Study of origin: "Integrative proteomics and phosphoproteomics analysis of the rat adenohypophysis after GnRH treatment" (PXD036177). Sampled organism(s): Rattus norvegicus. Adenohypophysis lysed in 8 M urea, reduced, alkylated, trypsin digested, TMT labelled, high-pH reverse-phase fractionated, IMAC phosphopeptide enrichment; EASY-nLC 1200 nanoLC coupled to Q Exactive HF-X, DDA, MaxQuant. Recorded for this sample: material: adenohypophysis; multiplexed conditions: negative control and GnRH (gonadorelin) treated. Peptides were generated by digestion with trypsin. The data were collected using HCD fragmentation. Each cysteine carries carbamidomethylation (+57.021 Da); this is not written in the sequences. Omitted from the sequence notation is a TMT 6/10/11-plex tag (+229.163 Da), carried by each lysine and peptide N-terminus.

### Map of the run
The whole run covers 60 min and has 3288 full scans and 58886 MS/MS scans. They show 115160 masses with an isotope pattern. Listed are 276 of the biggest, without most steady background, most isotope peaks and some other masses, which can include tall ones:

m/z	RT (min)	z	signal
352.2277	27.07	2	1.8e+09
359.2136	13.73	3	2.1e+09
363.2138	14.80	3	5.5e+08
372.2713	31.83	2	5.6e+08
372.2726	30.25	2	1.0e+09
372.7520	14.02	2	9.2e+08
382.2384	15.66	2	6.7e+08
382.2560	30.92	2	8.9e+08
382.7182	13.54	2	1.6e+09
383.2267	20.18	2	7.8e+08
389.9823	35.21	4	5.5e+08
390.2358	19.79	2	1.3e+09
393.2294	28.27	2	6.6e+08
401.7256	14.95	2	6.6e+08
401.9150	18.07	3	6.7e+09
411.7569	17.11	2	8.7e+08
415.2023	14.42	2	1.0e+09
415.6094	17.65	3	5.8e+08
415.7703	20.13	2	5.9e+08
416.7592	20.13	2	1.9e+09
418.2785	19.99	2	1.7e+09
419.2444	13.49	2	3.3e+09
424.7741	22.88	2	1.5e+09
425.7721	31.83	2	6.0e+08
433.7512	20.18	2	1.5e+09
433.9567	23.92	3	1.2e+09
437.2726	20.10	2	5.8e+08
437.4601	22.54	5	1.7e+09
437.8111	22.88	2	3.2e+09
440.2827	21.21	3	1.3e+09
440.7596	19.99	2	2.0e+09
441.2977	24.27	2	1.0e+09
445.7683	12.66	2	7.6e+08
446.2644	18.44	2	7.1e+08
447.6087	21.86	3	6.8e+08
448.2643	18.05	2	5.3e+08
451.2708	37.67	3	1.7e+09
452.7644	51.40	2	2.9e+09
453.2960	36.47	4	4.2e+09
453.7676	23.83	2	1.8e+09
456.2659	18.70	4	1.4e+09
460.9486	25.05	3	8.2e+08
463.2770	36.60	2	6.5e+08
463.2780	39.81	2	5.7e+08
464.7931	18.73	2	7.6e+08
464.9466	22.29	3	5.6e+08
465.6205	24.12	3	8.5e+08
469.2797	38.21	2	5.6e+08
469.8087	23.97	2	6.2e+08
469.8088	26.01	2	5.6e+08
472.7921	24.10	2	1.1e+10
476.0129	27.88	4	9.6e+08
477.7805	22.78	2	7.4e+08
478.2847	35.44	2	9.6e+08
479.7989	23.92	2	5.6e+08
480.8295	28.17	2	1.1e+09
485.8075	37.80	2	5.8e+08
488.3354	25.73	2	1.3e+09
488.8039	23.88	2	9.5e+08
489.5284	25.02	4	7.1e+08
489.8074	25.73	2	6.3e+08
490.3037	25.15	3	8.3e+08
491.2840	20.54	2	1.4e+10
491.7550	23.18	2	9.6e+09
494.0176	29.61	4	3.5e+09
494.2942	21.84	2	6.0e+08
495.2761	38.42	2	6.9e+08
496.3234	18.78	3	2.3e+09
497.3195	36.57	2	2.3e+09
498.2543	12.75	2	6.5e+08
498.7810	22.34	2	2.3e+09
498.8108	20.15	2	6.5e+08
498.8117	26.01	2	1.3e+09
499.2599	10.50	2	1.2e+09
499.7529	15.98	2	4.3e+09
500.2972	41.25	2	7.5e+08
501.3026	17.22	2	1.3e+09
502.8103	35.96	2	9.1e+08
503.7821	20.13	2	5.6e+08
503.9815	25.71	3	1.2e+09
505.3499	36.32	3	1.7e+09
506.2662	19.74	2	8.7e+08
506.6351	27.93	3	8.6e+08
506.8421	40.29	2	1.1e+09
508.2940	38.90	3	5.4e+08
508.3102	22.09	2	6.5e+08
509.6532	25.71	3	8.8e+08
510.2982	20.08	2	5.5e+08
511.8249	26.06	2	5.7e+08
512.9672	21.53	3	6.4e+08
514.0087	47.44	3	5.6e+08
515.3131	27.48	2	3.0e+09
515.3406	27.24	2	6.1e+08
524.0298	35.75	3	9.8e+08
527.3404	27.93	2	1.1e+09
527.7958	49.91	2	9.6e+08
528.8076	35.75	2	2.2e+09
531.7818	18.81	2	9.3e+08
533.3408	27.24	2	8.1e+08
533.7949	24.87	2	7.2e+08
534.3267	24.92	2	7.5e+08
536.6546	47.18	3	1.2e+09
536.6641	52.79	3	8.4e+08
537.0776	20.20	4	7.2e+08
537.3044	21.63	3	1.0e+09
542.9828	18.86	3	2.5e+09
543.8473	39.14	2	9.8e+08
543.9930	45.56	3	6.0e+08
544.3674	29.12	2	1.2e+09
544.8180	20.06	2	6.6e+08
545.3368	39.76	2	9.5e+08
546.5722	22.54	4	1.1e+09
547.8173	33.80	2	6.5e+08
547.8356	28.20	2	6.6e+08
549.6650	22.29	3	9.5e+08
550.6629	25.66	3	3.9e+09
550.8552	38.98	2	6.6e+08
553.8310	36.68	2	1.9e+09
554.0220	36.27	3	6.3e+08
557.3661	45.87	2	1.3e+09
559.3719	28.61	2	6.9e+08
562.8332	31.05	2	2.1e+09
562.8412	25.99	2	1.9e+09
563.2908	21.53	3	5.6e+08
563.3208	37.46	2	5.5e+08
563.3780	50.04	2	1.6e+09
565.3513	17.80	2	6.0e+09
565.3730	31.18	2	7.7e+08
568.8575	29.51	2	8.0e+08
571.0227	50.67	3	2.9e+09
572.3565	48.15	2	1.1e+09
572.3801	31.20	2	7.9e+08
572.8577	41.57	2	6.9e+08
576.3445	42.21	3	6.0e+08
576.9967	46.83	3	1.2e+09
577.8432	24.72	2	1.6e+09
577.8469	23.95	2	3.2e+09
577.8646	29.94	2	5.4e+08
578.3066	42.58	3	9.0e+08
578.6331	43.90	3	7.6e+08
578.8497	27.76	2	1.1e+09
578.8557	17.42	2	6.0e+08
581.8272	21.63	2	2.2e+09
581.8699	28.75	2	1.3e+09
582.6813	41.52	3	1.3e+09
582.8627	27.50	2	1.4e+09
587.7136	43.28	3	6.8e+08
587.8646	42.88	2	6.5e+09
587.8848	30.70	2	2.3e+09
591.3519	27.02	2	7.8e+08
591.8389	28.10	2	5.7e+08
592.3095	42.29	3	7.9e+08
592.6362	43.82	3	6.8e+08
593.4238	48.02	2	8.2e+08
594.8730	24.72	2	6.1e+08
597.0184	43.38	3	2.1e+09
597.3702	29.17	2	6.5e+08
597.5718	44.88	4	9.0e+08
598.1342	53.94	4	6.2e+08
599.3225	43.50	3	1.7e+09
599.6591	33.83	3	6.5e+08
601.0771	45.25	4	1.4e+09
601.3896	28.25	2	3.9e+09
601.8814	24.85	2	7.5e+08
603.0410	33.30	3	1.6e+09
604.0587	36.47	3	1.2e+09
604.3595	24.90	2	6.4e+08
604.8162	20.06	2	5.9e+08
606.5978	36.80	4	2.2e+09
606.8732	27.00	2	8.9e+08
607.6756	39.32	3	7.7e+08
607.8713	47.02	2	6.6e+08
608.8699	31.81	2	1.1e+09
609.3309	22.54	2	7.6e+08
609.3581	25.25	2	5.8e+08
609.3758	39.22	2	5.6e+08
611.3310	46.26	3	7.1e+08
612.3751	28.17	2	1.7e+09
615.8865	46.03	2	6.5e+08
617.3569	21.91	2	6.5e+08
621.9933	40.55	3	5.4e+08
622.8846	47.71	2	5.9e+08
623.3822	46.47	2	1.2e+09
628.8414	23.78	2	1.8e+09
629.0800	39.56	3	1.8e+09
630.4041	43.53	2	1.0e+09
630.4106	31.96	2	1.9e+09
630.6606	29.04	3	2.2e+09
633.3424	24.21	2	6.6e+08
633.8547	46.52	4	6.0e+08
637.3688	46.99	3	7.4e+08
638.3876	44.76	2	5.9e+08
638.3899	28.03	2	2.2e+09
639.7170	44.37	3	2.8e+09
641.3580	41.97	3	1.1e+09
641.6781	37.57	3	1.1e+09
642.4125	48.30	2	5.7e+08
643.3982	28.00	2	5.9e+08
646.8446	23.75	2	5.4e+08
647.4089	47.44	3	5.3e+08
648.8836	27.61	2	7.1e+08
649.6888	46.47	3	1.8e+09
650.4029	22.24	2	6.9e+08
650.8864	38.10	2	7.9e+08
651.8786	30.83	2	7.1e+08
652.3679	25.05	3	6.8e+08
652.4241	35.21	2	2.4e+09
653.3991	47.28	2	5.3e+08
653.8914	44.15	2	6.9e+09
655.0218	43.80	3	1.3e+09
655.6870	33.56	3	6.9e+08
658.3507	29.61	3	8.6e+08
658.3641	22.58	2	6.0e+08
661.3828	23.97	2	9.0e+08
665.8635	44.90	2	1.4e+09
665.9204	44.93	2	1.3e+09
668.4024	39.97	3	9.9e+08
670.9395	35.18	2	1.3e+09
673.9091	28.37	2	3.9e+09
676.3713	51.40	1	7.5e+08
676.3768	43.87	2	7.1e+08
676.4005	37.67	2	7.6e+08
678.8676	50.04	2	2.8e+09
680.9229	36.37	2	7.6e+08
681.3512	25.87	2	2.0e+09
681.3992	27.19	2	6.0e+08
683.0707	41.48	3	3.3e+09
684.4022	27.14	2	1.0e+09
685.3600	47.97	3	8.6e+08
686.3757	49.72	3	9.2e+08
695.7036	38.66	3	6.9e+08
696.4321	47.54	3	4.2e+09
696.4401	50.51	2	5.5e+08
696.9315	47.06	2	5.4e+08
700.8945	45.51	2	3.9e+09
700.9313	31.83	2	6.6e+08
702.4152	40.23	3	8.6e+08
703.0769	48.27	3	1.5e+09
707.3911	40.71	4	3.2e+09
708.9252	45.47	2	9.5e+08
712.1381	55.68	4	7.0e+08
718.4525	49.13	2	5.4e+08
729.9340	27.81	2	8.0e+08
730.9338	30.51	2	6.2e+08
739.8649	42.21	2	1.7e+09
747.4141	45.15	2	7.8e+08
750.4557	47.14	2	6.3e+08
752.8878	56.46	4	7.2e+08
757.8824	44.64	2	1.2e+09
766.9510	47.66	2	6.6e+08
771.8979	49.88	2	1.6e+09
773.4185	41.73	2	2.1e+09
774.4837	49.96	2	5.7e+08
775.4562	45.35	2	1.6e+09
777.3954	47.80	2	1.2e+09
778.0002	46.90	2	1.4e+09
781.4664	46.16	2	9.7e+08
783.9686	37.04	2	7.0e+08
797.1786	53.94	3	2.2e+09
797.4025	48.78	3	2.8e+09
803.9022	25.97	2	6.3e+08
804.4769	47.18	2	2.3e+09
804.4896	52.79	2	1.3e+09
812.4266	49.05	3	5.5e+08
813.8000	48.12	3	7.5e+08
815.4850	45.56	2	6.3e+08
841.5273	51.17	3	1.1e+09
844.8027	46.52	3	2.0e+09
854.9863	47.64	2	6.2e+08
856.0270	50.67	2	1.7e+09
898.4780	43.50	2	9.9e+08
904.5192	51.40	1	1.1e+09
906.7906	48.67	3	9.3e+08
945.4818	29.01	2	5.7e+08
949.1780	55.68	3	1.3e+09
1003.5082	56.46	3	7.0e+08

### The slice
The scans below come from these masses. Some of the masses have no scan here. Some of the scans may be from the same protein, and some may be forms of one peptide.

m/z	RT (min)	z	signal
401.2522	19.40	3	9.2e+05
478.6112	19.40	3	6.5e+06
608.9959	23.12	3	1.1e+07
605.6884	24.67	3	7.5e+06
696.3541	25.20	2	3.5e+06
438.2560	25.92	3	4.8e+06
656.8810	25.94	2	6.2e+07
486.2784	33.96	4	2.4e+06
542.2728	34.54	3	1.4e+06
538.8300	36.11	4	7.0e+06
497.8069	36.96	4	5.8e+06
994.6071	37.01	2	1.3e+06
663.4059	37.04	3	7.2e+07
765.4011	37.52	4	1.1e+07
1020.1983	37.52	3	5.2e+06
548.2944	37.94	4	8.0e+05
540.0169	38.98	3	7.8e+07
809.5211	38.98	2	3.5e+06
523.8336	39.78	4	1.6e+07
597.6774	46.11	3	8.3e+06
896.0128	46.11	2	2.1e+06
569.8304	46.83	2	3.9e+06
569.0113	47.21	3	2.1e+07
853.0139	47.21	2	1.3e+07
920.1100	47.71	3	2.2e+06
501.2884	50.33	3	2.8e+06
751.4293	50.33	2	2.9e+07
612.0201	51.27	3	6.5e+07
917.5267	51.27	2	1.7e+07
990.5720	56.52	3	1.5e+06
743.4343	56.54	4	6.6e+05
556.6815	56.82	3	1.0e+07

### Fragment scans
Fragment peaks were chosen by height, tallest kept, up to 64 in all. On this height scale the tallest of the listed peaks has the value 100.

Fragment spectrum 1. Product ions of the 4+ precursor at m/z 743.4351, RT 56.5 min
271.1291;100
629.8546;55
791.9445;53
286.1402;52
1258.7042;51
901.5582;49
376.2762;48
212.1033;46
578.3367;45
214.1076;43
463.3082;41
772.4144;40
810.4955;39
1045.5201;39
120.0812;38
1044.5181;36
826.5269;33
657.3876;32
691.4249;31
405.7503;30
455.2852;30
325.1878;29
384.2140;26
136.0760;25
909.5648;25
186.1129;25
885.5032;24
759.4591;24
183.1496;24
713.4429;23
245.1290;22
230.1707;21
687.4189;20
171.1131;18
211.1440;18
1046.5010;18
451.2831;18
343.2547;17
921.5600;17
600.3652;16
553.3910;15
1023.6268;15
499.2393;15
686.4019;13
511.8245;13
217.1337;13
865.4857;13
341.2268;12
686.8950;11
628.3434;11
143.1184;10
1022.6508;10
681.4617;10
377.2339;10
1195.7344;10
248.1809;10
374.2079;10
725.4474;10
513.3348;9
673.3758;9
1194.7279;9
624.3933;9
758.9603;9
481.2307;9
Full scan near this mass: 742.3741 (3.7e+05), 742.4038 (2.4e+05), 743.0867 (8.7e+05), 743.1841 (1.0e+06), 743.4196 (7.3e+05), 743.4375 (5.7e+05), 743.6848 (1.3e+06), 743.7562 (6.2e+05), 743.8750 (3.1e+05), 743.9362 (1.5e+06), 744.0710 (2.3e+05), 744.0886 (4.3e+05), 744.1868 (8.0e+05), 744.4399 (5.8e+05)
Top candidate: IPLQEVLATPSLSASFNAPLLDSK via the M+1 peak (prob. 98%)
From: Dysferlin (Dysf, A0A0G2K7B6)
Ion assignments:
286.1402 → internal-TPS
901.5582 → y6
376.2762 → y1
578.3367 → y3
463.3082 → y2
810.4955 → b5
120.0812 → imm(F)
691.4249 → y4
909.5648 → b6
230.1707 → cleaved tag
451.2831 → y6^2
343.2547 → b1
553.3910 → b3
1022.6508 → b7
681.4617 → b4
1195.7344 → b9 13C
1194.7279 → b9

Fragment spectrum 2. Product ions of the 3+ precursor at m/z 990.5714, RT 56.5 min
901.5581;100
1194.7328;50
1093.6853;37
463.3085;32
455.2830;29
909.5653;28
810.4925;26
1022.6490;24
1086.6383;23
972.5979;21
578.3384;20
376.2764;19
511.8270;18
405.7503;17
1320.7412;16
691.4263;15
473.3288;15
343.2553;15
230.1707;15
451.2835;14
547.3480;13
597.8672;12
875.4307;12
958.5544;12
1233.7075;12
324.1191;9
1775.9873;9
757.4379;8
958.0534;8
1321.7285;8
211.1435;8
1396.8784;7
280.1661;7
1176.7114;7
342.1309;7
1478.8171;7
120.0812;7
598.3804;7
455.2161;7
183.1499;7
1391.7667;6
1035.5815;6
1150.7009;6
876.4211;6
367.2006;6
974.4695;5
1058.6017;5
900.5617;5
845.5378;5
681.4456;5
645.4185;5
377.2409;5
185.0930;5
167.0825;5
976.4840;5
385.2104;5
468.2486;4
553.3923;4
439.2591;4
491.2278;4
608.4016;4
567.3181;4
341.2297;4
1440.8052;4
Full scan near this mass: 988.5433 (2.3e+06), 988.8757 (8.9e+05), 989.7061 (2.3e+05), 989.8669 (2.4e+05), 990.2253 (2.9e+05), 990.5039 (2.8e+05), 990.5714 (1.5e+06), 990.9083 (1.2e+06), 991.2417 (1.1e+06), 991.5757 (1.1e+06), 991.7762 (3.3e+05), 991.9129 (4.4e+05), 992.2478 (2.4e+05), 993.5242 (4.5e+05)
Top candidate: IPLQEVLATPSLSASFNAPLLDSK (prob. 99%)
From: Dysferlin (Dysf, A0A0G2K7B6)
Ion assignments:
901.5581 → y6
1194.7328 → b9
1093.6853 → b8
463.3085 → y2
909.5653 → b6
810.4925 → b5
1022.6490 → b7
1086.6383 → y8
972.5979 → y7
578.3384 → y3
376.2764 → y1
1320.7412 → y10
691.4263 → y4
343.2553 → b1
230.1707 → cleaved tag
451.2835 → y6^2
1233.7075 → y9
1775.9873 → y15
211.1435 → internal-PL
1478.8171 → y12
120.0812 → imm(F)
183.1499 → internal-PL-CO
1391.7667 → y11
681.4456 → b4
185.0930 → internal-PS
167.0825 → internal-PS-H2O
385.2104 → internal-PSLS
468.2486 → internal-PLQE
553.3923 → b3
439.2591 → internal-PLLD
567.3181 → internal-PLQEV

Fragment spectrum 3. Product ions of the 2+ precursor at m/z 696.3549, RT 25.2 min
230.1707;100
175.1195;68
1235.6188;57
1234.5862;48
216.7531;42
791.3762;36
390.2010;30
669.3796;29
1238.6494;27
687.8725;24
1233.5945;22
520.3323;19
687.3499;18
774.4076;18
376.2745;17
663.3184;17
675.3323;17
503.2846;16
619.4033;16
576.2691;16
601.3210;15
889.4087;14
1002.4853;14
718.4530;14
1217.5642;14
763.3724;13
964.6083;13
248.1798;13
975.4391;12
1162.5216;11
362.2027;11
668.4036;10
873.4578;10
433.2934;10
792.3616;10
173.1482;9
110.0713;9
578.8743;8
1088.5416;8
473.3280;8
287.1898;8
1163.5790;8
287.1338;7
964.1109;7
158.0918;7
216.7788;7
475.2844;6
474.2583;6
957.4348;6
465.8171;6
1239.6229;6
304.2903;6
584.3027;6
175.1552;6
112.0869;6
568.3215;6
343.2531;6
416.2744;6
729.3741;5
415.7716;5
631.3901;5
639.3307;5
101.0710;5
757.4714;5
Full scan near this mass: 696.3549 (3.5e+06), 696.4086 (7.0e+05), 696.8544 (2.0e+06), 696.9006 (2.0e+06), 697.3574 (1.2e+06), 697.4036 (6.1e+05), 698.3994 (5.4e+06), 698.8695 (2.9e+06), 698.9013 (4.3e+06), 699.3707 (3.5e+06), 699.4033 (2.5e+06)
Top candidate: CICQPSLER (prob. 99%)
From: Dysferlin (Dysf, A0A0G2K7B6)
Ion assignments:
230.1707 → cleaved tag
175.1195 → y1
791.3762 → b4
390.2010 → b1
687.3499 → p-H2O^2
663.3184 → b3
503.2846 → b2
601.3210 → y5
889.4087 → y7
1002.4853 → y8
1217.5642 → b8
362.2027 → a1
1088.5416 → b7
287.1338 → y2-NH3
158.0918 → y1-NH3
475.2844 → a2
957.4348 → b6-H2O
584.3027 → y5-NH3
112.0869 → imm(R-NH3)
101.0710 → imm(Q)

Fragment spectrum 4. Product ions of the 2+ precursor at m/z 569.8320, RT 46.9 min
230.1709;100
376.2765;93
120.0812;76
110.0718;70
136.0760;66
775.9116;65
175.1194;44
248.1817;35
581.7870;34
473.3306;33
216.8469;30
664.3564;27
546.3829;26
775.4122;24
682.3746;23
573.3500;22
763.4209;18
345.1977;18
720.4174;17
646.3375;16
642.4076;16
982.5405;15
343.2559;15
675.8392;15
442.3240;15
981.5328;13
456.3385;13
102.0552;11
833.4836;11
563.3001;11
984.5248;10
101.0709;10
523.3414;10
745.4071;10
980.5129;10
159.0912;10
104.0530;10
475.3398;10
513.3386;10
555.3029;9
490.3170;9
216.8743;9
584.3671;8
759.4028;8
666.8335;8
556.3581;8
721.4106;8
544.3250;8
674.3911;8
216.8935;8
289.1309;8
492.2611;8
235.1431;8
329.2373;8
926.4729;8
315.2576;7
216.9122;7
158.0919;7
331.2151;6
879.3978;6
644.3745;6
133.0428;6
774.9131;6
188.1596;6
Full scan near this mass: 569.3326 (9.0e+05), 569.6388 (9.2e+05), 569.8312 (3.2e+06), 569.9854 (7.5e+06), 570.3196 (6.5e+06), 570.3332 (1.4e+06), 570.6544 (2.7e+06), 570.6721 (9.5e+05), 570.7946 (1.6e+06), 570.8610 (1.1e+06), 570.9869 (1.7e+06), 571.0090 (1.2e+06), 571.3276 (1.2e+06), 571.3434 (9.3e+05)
Top candidate: TLEFLMR (prob. 98%)
From: Rho GTPase activating protein 32 (Arhgap32, A0ABK0LN08)
Ion assignments:
230.1709 → cleaved tag
120.0812 → imm(F)
175.1194 → y1
573.3500 → b3
720.4174 → b4
102.0552 → imm(E)
833.4836 → b5
104.0530 → imm(M)
289.1309 → y2-NH3
158.0919 → y1-NH3
331.2151 → b1

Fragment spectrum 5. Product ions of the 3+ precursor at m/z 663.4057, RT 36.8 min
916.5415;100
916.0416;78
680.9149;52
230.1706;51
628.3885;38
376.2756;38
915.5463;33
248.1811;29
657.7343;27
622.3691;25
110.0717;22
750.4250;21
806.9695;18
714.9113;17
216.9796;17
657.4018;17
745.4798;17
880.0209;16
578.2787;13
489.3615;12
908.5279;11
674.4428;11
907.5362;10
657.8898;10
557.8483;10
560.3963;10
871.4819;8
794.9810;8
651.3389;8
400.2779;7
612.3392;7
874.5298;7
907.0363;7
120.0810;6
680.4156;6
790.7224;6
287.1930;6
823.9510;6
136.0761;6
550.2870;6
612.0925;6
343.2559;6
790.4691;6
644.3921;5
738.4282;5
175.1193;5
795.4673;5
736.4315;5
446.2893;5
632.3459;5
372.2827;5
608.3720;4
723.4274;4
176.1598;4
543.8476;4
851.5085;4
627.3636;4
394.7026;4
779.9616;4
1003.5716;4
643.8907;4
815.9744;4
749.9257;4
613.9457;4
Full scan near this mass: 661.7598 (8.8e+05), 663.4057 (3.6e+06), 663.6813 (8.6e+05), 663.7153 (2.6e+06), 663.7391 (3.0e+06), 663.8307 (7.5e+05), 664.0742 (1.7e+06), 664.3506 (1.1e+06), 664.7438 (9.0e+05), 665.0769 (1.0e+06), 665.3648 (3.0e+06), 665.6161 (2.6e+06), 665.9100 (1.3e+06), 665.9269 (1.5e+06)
Top candidate: GILDKEEANAIK (prob. 99%)
From: Secretogranin-3 (Scg3, P47868)
Ion assignments:
680.9149 → y8^2
230.1706 → cleaved tag
628.3885 → b4
376.2756 → y1
657.7343 → p-NH3^3
622.3691 → b7^2
750.4250 → b10^2
806.9695 → b11^2
714.9113 → b9^2
657.4018 → p-H2O^3
745.4798 → y5
489.3615 → y2
674.4428 → y4
657.8898 → b8^2
557.8483 → b6^2
560.3963 → y3
794.9810 → y10^2
400.2779 → b2
874.5298 → y6
287.1930 → b1
738.4282 → y9^2
372.2827 → a2
851.5085 → y11^2
1003.5716 → y7

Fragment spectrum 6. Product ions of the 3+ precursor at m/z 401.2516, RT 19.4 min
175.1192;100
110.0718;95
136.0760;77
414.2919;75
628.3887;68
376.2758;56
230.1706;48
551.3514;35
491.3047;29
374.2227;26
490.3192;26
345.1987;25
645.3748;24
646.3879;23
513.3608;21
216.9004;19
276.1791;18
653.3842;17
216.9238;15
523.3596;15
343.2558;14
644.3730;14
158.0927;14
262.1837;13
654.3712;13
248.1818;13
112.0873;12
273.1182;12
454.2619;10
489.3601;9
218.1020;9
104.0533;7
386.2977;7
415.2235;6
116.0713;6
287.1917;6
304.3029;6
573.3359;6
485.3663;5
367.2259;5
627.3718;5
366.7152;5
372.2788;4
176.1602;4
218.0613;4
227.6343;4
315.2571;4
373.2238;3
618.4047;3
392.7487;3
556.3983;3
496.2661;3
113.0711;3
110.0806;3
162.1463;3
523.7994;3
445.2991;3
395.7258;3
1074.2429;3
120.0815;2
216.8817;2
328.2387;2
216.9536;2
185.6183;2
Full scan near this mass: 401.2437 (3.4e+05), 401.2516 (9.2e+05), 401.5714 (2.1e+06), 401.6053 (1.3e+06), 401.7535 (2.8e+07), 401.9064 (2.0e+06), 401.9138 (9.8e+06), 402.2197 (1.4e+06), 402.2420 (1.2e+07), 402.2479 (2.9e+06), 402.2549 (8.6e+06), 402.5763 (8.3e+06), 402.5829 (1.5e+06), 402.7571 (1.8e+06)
Top candidate: no reliable match

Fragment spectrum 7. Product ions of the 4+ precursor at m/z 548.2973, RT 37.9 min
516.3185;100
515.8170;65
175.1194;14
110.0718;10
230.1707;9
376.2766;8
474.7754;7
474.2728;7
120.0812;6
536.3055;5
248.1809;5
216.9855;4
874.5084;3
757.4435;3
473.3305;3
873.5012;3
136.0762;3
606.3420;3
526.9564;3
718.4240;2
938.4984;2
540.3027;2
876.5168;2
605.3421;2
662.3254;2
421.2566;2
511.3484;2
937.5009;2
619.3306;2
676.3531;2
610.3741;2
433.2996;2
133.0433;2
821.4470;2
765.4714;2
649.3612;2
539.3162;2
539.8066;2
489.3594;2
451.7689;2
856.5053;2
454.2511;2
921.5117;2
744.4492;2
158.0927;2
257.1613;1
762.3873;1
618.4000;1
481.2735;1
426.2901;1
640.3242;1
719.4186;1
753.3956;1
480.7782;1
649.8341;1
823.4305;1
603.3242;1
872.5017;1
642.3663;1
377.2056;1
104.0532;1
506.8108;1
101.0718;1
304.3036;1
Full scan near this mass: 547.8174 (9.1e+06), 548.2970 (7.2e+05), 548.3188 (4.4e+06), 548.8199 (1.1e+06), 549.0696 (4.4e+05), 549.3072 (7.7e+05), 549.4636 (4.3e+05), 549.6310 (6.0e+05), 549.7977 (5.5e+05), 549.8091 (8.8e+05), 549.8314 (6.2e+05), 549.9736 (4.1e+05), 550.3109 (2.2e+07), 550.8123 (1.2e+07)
Top candidate: EPYVQDIHSVGSLCK (prob. 90%)
From: Rho GTPase activating protein 32 (Arhgap32, A0ABK0LN08)
Ion assignments:
110.0718 → imm(H)
230.1707 → cleaved tag
376.2766 → y1
536.3055 → y2
874.5084 → y6-H2O
136.0762 → imm(Y)
606.3420 → y9-H2O^2
718.4240 → y4-H2O
619.3306 → b3
133.0433 → imm(C(cam))
762.3873 → b12-H2O^2
481.2735 → y7-H2O^2
649.8341 → b9^2
101.0718 → imm(Q)

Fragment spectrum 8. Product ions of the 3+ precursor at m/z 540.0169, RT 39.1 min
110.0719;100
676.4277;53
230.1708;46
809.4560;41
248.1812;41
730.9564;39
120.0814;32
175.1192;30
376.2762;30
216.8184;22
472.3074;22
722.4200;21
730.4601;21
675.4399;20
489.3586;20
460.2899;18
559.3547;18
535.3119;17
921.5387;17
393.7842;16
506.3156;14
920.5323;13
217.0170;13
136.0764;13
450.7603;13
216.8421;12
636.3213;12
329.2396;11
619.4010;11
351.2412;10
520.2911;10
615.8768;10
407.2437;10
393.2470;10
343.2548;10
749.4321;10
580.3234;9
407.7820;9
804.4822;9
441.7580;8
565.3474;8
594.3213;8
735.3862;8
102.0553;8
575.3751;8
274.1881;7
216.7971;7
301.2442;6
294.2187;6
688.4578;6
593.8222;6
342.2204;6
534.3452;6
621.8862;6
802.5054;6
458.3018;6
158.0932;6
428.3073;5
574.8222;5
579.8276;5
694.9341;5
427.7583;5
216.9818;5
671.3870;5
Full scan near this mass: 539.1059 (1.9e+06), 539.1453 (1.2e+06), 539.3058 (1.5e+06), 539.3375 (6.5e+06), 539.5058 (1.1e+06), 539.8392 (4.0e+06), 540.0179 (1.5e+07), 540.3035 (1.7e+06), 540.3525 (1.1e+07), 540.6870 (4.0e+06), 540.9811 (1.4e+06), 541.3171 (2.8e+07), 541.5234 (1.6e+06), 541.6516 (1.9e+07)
Top candidate: KNIEWLK (prob. 90%)
From: Secretogranin-3 (Scg3, P47868)
Ion assignments:
230.1708 → cleaved tag
376.2762 → y1
472.3074 → b4^2
675.4399 → y3
489.3586 → y2
351.2412 → b2^2
407.7820 → b3^2
804.4822 → y4
565.3474 → b5^2
102.0553 → imm(E)
294.2187 → b1^2
534.3452 → p-NH3^3
621.8862 → b6^2

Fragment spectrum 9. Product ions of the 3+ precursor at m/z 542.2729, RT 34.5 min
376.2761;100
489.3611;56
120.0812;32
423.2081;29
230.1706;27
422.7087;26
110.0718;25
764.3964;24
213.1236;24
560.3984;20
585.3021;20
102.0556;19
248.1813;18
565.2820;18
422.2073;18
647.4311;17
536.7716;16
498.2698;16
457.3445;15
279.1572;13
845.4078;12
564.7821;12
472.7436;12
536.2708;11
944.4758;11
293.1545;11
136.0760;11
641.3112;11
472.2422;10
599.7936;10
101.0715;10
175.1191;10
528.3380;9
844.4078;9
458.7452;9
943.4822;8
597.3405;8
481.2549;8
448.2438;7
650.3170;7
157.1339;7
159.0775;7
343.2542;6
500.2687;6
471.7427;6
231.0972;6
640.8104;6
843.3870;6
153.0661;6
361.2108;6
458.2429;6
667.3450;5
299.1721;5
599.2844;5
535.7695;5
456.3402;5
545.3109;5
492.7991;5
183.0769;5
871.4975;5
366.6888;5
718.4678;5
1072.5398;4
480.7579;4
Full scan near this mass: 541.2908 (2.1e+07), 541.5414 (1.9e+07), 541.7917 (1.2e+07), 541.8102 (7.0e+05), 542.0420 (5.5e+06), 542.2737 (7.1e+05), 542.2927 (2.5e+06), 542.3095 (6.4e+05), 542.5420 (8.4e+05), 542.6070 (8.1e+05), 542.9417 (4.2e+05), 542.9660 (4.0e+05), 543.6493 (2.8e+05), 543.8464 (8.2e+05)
Top candidate: no reliable match

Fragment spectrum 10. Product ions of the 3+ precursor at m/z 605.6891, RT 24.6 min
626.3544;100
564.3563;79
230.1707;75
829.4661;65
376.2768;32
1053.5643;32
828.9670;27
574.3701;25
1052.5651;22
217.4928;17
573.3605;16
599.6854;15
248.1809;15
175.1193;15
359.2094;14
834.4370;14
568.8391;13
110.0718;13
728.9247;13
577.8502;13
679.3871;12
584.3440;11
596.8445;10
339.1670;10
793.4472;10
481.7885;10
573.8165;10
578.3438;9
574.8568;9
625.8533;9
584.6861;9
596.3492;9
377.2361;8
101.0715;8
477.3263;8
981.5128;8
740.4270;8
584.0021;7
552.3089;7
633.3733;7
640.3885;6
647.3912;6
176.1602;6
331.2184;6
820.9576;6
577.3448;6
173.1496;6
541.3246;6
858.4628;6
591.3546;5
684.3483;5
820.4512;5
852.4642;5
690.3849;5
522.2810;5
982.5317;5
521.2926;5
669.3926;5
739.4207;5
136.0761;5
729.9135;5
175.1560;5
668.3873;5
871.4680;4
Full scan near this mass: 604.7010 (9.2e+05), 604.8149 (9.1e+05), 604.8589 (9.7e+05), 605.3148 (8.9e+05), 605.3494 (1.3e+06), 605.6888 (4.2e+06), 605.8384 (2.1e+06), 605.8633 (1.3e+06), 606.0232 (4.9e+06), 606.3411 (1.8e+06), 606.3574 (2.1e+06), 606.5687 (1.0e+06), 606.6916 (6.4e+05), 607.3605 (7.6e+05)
Top candidate: EYGSLKDSTK (prob. 99%)
From: Secretogranin-3 (Scg3, P47868)
Ion assignments:
626.3544 → b7^2
564.3563 → y3
230.1707 → cleaved tag
376.2768 → y1
599.6854 → p-H2O^3
359.2094 → b1
568.8391 → b6^2
728.9247 → y9^2
679.3871 → y4
477.3263 → y2
647.3912 → y8^2
331.2184 → a1
522.2810 → b2
136.0761 → imm(Y)

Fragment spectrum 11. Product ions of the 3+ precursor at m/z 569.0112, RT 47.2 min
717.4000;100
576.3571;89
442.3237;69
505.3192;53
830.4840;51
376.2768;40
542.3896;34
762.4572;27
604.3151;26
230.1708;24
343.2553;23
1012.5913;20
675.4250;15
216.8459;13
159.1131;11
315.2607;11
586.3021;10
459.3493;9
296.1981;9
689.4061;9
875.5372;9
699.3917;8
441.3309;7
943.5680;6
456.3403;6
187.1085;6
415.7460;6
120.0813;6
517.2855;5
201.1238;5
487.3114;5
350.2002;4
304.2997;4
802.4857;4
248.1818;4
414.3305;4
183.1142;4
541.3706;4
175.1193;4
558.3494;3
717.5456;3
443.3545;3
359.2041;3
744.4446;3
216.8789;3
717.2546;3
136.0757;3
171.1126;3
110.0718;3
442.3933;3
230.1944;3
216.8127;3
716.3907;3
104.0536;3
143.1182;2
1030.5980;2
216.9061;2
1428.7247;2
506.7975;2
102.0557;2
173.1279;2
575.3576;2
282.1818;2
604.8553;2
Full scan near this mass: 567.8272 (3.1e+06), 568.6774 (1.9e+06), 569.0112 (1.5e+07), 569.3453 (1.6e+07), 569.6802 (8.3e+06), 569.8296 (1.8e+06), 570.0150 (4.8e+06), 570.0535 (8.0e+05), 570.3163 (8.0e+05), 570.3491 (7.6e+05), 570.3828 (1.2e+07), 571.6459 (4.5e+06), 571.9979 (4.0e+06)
Top candidate: ASESLILSVAEK (prob. 99%)
From: MIA SH3 domain ER export factor 3 (Mia3, A0ABK0LMS4)
Ion assignments:
717.4000 → b5
576.3571 → y3
505.3192 → y2
830.4840 → b6
376.2768 → y1
762.4572 → y5
604.3151 → b4
230.1708 → cleaved tag
1012.5913 → b8-H2O
675.4250 → y4
159.1131 → internal-SV-CO
586.3021 → b4-H2O
689.4061 → a5
875.5372 → y6
699.3917 → b5-H2O
943.5680 → b7
187.1085 → internal-SV
517.2855 → b3
201.1238 → internal-SL
487.3114 → y2-H2O
802.4857 → a6
183.1142 → internal-SL-H2O
558.3494 → y3-H2O
744.4446 → y5-H2O
171.1126 → internal-VA
143.1182 → internal-VA-CO
1030.5980 → b8
102.0557 → imm(E)
173.1279 → internal-SL-CO

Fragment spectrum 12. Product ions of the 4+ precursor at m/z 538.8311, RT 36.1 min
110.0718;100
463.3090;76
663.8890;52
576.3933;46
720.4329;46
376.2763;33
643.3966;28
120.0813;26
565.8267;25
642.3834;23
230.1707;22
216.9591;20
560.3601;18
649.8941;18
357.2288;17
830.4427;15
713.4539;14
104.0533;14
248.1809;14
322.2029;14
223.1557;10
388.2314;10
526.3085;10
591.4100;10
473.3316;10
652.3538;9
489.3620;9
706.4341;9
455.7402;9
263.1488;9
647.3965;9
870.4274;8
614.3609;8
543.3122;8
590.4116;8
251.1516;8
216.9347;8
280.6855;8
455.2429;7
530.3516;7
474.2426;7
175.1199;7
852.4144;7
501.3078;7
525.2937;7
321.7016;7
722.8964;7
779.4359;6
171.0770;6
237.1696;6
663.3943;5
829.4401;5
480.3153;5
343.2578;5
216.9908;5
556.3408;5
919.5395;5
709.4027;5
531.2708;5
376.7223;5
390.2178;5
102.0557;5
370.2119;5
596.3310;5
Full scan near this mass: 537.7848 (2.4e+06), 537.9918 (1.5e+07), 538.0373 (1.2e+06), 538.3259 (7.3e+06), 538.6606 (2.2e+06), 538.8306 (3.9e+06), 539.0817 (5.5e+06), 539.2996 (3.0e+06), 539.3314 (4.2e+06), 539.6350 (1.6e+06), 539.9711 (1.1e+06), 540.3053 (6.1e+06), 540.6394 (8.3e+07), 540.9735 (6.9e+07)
Top candidate: EN[Deamidated]GLKEPVIHISK (prob. 98%)
From: MIA SH3 domain ER export factor 3 (Mia3, A0ABK0LMS4)
Ion assignments:
110.0718 → imm(H)
463.3090 → y2
663.8890 → b8^2
576.3933 → y3
720.4329 → b9^2
376.2763 → y1
643.3966 → internal-N[Deamidated]GLK
565.8267 → b6^2
230.1707 → cleaved tag
560.3601 → y11^3
357.2288 → y4^2
713.4539 → y4
223.1557 → y2-H2O^2
526.3085 → b10^3
614.3609 → b7^2
251.1516 → internal-IH
474.2426 → b2
501.3078 → b5^2
531.2708 → b3
102.0557 → imm(E)

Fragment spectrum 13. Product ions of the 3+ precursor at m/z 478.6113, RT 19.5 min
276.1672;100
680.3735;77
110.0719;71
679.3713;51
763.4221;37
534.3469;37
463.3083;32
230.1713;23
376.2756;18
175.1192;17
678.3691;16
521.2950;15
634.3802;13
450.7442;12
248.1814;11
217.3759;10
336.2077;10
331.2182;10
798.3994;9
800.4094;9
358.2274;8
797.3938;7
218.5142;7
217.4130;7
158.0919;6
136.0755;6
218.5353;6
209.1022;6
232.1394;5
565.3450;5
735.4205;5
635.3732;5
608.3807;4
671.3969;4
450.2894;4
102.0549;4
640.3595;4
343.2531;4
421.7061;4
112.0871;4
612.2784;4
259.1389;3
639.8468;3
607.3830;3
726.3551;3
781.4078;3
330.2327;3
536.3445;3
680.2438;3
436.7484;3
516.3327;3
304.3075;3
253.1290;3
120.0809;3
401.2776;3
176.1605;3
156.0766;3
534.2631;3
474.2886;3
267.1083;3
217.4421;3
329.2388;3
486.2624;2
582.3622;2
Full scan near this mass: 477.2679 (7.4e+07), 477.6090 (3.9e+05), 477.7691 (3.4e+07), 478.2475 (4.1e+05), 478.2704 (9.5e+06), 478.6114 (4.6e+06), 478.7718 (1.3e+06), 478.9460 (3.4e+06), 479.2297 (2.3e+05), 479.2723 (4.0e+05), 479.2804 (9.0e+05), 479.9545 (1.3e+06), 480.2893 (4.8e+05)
Top candidate: QYLEHASK (prob. 99%)
From: Trafficking protein particle complex subunit 6B (Trappc6b, D3ZES2)
Ion assignments:
110.0719 → imm(H)
763.4221 → b4
534.3469 → y3
463.3083 → y2
230.1713 → cleaved tag
376.2756 → y1
521.2950 → b2
634.3802 → b3
450.7442 → b5^2
336.2077 → y4^2
358.2274 → b1
136.0755 → imm(Y)
671.3969 → y4
102.0549 → imm(E)
330.2327 → a1
516.3327 → y3-H2O
486.2624 → b6^2

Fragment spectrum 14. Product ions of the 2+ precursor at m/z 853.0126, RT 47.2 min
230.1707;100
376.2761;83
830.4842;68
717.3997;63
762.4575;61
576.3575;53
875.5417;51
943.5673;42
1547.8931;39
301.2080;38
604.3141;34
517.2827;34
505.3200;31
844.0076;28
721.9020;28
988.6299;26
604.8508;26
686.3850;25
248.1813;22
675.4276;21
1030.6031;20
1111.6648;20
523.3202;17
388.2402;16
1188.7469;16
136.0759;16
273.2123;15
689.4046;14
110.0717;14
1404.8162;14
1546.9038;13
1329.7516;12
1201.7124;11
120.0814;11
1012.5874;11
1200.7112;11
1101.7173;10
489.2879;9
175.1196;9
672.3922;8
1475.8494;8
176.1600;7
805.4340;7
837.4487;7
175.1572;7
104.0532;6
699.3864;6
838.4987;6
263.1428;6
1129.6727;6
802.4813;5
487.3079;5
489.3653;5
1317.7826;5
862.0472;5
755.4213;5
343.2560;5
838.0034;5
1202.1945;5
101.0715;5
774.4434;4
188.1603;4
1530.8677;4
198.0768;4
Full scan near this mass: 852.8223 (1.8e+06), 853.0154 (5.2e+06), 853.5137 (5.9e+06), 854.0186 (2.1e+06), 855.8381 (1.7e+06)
The same neutral mass as scan 11, in a different charge state and at about the same time. The peaks in common include scan 11's b7, b8, y1, y2, y3, y4, y5 and y6.
Top candidate: ASESLILSVAEK (prob. 99%)
From: MIA SH3 domain ER export factor 3 (Mia3, A0ABK0LMS4)
Ion assignments:
230.1707 → cleaved tag
376.2761 → y1
830.4842 → b6
717.3997 → b5
762.4575 → y5
576.3575 → y3
875.5417 → y6
943.5673 → b7
301.2080 → b1
604.3141 → b4
517.2827 → b3
505.3200 → y2
844.0076 → p-H2O^2
988.6299 → y7
675.4276 → y4
1030.6031 → b8
1111.6648 → b9-H2O
388.2402 → b2
1188.7469 → y9
273.2123 → a1
689.4046 → a5
1404.8162 → y11
1329.7516 → b11
1201.7124 → b10 13C
1012.5874 → b8-H2O
1200.7112 → b10
1101.7173 → y8
489.2879 → a3
699.3864 → b5-H2O
1129.6727 → b9
487.3079 → y2-H2O
1317.7826 → y10

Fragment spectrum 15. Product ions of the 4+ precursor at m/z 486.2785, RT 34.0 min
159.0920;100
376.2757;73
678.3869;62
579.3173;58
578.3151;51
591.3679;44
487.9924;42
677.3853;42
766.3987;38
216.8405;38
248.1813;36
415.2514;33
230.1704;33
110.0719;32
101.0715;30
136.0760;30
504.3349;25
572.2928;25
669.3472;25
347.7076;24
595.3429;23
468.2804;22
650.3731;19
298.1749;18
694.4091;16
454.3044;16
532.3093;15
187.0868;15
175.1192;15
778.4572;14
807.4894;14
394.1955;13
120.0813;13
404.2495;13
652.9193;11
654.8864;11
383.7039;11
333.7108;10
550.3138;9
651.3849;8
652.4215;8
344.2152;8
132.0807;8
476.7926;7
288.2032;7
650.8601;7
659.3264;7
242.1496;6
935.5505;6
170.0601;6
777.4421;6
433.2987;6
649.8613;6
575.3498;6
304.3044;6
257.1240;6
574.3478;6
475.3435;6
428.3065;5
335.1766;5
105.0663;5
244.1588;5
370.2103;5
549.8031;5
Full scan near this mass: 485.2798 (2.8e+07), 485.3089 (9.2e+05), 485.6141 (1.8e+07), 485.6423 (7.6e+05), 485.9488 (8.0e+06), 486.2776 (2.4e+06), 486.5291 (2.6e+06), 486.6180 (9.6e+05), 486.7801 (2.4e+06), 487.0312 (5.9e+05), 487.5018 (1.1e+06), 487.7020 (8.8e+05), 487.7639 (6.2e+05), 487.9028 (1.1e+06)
Top candidate: IHDVIQQLPPPHYR (prob. 99%)
From: Rho GTPase activating protein 32 (Arhgap32, A0ABK0LN08)
Ion assignments:
677.3853 → b10-NH3^2
766.3987 → y6
230.1704 → cleaved tag
110.0719 → imm(H)
101.0715 → imm(Q)
136.0760 → imm(Y)
572.2928 → y4
669.3472 → y5
347.7076 → b4^2
595.3429 → b3
468.2804 → b6^2
298.1749 → b3^2
694.4091 → b4
532.3093 → b7^2
175.1192 → y1
807.4894 → b5
404.2495 → b5^2
383.7039 → y6^2
935.5505 → b6
335.1766 → y5^2
370.2103 → internal-IQQ

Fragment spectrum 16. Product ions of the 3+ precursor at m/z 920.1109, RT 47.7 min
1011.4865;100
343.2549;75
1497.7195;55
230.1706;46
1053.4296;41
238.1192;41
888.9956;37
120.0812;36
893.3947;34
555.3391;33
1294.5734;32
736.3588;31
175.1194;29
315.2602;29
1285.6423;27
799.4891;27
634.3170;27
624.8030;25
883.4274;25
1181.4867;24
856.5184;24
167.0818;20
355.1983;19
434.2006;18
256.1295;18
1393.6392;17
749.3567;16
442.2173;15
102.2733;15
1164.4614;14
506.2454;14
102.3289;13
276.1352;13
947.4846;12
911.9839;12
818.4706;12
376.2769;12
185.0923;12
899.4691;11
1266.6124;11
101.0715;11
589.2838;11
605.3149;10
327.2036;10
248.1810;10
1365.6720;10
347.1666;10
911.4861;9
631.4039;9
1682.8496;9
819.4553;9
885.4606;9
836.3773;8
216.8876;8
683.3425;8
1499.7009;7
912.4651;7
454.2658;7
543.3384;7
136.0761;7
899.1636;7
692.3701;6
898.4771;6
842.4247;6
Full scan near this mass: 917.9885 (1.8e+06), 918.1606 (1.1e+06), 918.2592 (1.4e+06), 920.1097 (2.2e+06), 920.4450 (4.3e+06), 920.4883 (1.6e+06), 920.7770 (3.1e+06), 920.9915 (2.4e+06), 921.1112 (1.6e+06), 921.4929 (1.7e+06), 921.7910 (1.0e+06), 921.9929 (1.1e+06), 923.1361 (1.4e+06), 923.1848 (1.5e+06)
Top candidate: VM[Oxidation]EMFQPSAVVLQCGSDSLSGDR (prob. 95%)
From: Histone deacetylase 1 (Hdac1, Q4QQW4)
Ion assignments:
1011.4865 → b6
230.1706 → cleaved tag
1053.4296 → y10
238.1192 → internal-PSA-H2O
120.0812 → imm(F)
893.3947 → y9
1294.5734 → y12
736.3588 → b4
175.1194 → y1
634.3170 → y6
883.4274 → b5
1181.4867 → y11
355.1983 → internal-PSAV
434.2006 → y4
256.1295 → internal-PSA
1393.6392 → y13
1164.4614 → y11-NH3
947.4846 → b6-CH4SO
1266.6124 → b9
101.0715 → imm(Q)
605.3149 → b3
1365.6720 → b10
347.1666 → y3
836.3773 → y8
454.2658 → internal-PSAVV

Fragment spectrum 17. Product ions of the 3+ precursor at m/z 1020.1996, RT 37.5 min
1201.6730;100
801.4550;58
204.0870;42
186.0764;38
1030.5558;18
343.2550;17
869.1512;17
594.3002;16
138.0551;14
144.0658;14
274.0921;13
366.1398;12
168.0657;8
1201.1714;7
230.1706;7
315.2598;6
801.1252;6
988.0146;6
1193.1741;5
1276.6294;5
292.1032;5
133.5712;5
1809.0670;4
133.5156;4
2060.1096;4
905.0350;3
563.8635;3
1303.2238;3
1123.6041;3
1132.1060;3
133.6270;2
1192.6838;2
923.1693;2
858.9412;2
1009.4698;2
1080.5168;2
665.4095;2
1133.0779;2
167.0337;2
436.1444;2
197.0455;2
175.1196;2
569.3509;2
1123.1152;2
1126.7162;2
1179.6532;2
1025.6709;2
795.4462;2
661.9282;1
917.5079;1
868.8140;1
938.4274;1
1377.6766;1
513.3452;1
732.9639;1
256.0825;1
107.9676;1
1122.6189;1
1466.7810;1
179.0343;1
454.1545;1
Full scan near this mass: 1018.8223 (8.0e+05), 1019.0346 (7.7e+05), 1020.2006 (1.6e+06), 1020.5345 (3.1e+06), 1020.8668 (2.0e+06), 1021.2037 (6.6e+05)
Top candidate: IPEKVTPVAATQDGFTNR + O-linked sugar of composition HexNAc1Hex1NeuAc1 (+656.228 Da) (site open) (prob. 90%)
From: Secretogranin-3 (Scg3, P47868)
Ion assignments:
1201.6730 → Y0^2
801.4550 → Y0^3
204.0870 → HexNAc
186.0764 → HexNAc-H2O
1030.5558 → y17^2
343.2550 → b1
869.1512 → Y1^3
594.3002 → y5
138.0551 → HexNAc fragment
144.0658 → HexNAc fragment
274.0921 → NeuAc-H2O
366.1398 → HexHexNAc
168.0657 → HexNAc-2H2O
230.1706 → cleaved tag
315.2598 → a1
1276.6294 → y12
292.1032 → NeuAc
1809.0670 → b13
2060.1096 → y17
905.0350 → b13^2
563.8635 → b6^2
1303.2238 → Y1^2
1009.4698 → y9
1080.5168 → y10
175.1196 → y1
569.3509 → b3
1126.7162 → b6
1025.6709 → b5
661.9282 → b8^2
917.5079 → y15^2
938.4274 → y8
1377.6766 → y13
513.3452 → b5^2
732.9639 → b10^2

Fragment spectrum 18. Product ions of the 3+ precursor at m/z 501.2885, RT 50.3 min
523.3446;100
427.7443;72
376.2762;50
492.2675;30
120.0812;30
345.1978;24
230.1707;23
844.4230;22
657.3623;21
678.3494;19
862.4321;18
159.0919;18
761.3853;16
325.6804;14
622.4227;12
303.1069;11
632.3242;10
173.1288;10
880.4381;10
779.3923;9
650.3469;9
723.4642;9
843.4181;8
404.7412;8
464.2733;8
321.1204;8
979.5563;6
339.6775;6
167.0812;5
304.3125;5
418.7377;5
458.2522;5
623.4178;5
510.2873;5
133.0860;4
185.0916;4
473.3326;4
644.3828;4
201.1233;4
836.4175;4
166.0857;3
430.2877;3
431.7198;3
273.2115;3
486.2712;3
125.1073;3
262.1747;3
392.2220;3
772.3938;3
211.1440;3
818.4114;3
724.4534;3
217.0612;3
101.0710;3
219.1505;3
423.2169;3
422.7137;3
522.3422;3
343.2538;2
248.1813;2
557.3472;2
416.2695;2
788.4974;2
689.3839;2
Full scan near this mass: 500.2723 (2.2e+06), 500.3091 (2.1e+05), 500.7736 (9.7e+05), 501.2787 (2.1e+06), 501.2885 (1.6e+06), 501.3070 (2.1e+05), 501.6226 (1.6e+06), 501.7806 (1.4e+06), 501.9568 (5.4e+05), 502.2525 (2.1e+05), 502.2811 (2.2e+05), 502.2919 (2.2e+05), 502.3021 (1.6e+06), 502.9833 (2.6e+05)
Top candidate: DFWTTVFK (prob. 99%)
From: Trafficking protein particle complex subunit 6B (Trappc6b, D3ZES2)
Ion assignments:
523.3446 → y2
376.2762 → y1
492.2675 → b2
120.0812 → imm(F)
345.1978 → b1
230.1707 → cleaved tag
678.3494 → b3
862.4321 → b5-H2O
159.0919 → imm(W)
761.3853 → b4-H2O
622.4227 → y3
173.1288 → internal-TV-CO
880.4381 → b5
779.3923 → b4
650.3469 → a3
723.4642 → y4
464.2733 → a2
201.1233 → internal-TV
262.1747 → y2^2

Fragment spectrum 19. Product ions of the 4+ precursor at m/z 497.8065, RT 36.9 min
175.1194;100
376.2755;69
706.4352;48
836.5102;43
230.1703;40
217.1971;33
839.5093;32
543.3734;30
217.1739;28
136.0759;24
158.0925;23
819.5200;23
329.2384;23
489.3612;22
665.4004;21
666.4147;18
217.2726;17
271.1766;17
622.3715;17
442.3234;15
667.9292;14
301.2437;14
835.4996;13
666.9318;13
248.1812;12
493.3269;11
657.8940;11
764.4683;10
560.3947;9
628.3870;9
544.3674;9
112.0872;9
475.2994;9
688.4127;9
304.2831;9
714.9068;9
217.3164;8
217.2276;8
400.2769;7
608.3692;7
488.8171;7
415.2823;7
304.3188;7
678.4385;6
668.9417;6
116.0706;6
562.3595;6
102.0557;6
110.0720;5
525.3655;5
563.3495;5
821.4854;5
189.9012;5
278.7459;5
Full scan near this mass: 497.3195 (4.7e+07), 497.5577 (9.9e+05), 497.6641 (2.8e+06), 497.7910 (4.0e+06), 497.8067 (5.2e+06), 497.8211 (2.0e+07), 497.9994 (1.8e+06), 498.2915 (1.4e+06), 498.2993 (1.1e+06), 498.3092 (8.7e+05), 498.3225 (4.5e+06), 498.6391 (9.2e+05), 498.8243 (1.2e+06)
The same neutral mass as scan 5, in a different charge state and at about the same time. The peaks in common include that scan's b2, b4, b7^2, b8^2, b9^2, y1, y2 and y3.
Top candidate: GILDKEEANAIK (prob. 99%)
From: Secretogranin-3 (Scg3, P47868)
Ion assignments:
376.2755 → y1
230.1703 → cleaved tag
543.3734 → y3-NH3
489.3612 → y2
622.3715 → b7^2
493.3269 → b5^2
657.8940 → b8^2
560.3947 → y3
628.3870 → b4
714.9068 → b9^2
400.2769 → b2
102.0557 → imm(E)

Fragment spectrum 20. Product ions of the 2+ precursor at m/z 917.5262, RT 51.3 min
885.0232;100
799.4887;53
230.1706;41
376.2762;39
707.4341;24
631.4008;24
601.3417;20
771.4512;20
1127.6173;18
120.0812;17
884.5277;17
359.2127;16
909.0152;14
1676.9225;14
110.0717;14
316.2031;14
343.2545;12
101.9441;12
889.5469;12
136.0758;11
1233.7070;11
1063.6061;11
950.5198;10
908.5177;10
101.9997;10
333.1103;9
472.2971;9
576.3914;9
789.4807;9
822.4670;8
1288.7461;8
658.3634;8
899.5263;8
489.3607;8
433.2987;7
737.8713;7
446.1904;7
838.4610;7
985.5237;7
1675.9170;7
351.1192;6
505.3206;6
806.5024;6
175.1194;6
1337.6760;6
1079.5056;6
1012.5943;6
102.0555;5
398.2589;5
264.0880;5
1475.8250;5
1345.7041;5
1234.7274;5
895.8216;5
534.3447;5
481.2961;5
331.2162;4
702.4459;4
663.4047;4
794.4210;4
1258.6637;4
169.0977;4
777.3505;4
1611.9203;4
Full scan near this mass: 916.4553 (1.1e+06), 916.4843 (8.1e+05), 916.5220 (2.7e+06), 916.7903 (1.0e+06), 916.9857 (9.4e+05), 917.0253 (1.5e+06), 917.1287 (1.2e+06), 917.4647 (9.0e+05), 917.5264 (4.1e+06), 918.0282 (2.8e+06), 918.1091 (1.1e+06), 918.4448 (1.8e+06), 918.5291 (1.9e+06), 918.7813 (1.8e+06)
Top candidate: ELEGLLQDMSIK (prob. 99%)
From: MIA SH3 domain ER export factor 3 (Mia3, A0ABK0LMS4)
Ion assignments:
230.1706 → cleaved tag
376.2762 → y1
707.4341 → y4
601.3417 → b3
771.4512 → b5
1127.6173 → b8
884.5277 → b6
359.2127 → b1
909.0152 → p-NH3^2
1233.7070 → y9
1063.6061 → y7
950.5198 → y6
908.5177 → p-H2O^2
472.2971 → b2
576.3914 → y3
822.4670 → y5
658.3634 → b4
489.3607 → y2
1012.5943 → b7
102.0555 → imm(E)
1475.8250 → y11
1345.7041 → b10
331.2162 → a1
1258.6637 → b9

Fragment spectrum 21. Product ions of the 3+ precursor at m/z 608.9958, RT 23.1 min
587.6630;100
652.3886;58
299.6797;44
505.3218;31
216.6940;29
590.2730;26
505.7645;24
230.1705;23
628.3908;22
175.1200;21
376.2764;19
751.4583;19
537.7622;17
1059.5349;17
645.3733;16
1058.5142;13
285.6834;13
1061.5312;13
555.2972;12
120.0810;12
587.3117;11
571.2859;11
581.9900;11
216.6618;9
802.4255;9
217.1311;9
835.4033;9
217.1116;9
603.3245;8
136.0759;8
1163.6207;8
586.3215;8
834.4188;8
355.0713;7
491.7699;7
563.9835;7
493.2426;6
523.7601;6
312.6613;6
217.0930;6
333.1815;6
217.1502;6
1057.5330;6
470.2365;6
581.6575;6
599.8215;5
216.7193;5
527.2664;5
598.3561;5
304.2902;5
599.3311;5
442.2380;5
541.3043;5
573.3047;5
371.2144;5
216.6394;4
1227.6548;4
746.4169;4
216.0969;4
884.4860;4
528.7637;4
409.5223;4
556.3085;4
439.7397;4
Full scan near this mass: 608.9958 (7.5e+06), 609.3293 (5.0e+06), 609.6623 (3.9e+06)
Top candidate: RPDM[Oxidation]NSQVFEK (prob. 99%)
From: MIA SH3 domain ER export factor 3 (Mia3, A0ABK0LMS4)
Ion assignments:
587.6630 → p-CH4SO^3
652.3886 → y3
299.6797 → b3^2
505.3218 → y2
230.1705 → cleaved tag
376.2764 → y1
751.4583 → y4
537.7622 → b7^2
120.0810 → imm(F)
603.3245 → p-NH3^3
598.3561 → b3
528.7637 → b7-H2O^2

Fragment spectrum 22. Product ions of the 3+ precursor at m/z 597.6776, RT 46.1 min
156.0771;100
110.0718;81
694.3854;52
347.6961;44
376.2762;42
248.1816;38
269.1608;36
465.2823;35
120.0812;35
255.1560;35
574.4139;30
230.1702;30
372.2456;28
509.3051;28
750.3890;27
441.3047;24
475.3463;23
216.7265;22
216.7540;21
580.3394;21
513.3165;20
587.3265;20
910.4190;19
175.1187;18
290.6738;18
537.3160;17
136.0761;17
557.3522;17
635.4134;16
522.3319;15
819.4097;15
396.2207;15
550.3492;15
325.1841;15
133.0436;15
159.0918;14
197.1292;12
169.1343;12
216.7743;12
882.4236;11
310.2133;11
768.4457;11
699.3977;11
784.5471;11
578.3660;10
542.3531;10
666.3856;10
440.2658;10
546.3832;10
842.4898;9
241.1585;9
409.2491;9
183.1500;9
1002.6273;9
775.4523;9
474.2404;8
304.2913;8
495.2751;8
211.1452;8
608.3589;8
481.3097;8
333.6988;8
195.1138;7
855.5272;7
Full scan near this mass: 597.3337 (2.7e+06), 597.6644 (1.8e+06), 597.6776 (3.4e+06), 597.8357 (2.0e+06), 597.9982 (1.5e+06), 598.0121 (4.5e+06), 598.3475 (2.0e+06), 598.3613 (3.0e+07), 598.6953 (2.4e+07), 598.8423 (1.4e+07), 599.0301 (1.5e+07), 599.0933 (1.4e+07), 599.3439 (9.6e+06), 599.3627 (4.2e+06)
Top candidate: EDLYCPPIVVK (prob. 99%)
From: Dysferlin (Dysf, A0A0G2K7B6)
Ion assignments:
376.2762 → y1
574.4139 → y3
230.1702 → cleaved tag
750.3890 → b4
441.3047 → y6^2
475.3463 → y2
587.3265 → b3
910.4190 → b5
136.0761 → imm(Y)
133.0436 → imm(C(cam))
882.4236 → a5
784.5471 → y5
474.2404 → b2

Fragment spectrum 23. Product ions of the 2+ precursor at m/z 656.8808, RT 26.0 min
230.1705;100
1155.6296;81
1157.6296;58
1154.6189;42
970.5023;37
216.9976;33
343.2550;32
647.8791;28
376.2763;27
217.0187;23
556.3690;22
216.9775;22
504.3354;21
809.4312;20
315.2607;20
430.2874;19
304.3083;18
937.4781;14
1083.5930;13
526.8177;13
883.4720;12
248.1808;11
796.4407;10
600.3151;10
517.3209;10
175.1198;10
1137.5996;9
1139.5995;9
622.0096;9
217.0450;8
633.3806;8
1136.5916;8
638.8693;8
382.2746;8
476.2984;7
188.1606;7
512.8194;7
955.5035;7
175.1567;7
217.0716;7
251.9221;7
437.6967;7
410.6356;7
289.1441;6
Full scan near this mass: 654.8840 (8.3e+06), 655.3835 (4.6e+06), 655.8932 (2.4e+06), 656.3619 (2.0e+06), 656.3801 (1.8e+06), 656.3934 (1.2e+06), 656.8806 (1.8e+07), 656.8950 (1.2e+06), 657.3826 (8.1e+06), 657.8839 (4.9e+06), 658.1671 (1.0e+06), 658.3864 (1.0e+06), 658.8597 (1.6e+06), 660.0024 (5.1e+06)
Top candidate: LSSYEQK (prob. 99%)
From: MIA SH3 domain ER export factor 3 (Mia3, A0ABK0LMS4)
Ion assignments:
230.1705 → cleaved tag
970.5023 → y6
343.2550 → b1
647.8791 → p-H2O^2
376.2763 → y1
504.3354 → y2
809.4312 → b5
315.2607 → a1
430.2874 → b2
937.4781 → b6
883.4720 → y5
796.4407 → y4
517.3209 → b3
633.3806 → y3

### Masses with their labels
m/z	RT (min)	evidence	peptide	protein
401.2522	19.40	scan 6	not assigned	-
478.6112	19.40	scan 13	QYLEHASK	Trappc6b
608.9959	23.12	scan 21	RPDM[Oxidation]NSQVFEK	Mia3
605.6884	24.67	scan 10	EYGSLKDSTK	Scg3
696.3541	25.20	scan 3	CICQPSLER	Dysf
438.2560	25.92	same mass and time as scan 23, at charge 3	LSSYEQK	Mia3
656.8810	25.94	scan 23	LSSYEQK	Mia3
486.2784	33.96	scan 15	IHDVIQQLPPPHYR	Arhgap32
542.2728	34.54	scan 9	not assigned	-
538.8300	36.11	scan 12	EN[Deamidated]GLKEPVIHISK	Mia3
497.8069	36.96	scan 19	GILDKEEANAIK	Scg3
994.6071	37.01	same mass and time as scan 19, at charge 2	GILDKEEANAIK	Scg3
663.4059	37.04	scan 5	GILDKEEANAIK	Scg3
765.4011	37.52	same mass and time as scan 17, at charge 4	IPEKVTPVAATQDGFTNR with O-linked sugar of composition HexNAc1Hex1NeuAc1 (+656.228 Da); the site is not settled	Scg3
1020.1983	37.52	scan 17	IPEKVTPVAATQDGFTNR plus O-linked sugar of composition HexNAc1Hex1NeuAc1 (+656.228 Da), site not determined	Scg3
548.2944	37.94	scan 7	EPYVQDIHSVGSLCK	Arhgap32
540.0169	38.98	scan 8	KNIEWLK	Scg3
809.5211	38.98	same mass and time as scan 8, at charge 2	KNIEWLK	Scg3
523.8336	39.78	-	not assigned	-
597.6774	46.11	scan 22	EDLYCPPIVVK	Dysf
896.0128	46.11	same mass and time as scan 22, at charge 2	EDLYCPPIVVK	Dysf
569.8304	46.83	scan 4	TLEFLMR	Arhgap32
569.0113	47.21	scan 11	ASESLILSVAEK	Mia3
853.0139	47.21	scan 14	ASESLILSVAEK	Mia3
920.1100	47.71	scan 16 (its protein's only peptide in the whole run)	VM[Oxidation]EMFQPSAVVLQCGSDSLSGDR	Hdac1 (rests on one peptide)
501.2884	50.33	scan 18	DFWTTVFK	Trappc6b
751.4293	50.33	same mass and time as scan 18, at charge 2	DFWTTVFK	Trappc6b
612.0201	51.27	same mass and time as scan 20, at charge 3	ELEGLLQDMSIK	Mia3
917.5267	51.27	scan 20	ELEGLLQDMSIK	Mia3
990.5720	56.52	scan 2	IPLQEVLATPSLSASFNAPLLDSK	Dysf
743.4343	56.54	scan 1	IPLQEVLATPSLSASFNAPLLDSK via the M+1 peak	Dysf
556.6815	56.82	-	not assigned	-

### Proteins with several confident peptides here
- Scans 1, 2, 3 and 22: 3 peptides of Dysferlin (Dysf, A0A0G2K7B6). These scans cover residues 87-110, 1276-1284 and 1427-1437 of its 2134 residues.
- Scans 4, 7 and 15: 3 peptides of Rho GTPase activating protein 32 (Arhgap32, A0ABK0LN08). These scans cover residues 458-472 and 507-527 of its 2112 residues.
- Scans 5, 8, 10, 17 and 19: 4 peptides of Secretogranin-3 (Scg3, P47868). These scans cover residues 229-246, 382-391, 417-423 and 454-465 of its 471 residues.
- Scans 11, 12, 14, 20, 21 and 23: 5 peptides of MIA SH3 domain ER export factor 3 (Mia3, A0ABK0LMS4). These scans cover residues 514-526, 740-750, 935-946, 969-980 and 1300-1306 of its 1968 residues.
- Scans 13 and 18: 2 peptides of Trafficking protein particle complex subunit 6B (Trappc6b, D3ZES2). These scans cover residues 71-78 and 110-117 of its 158 residues.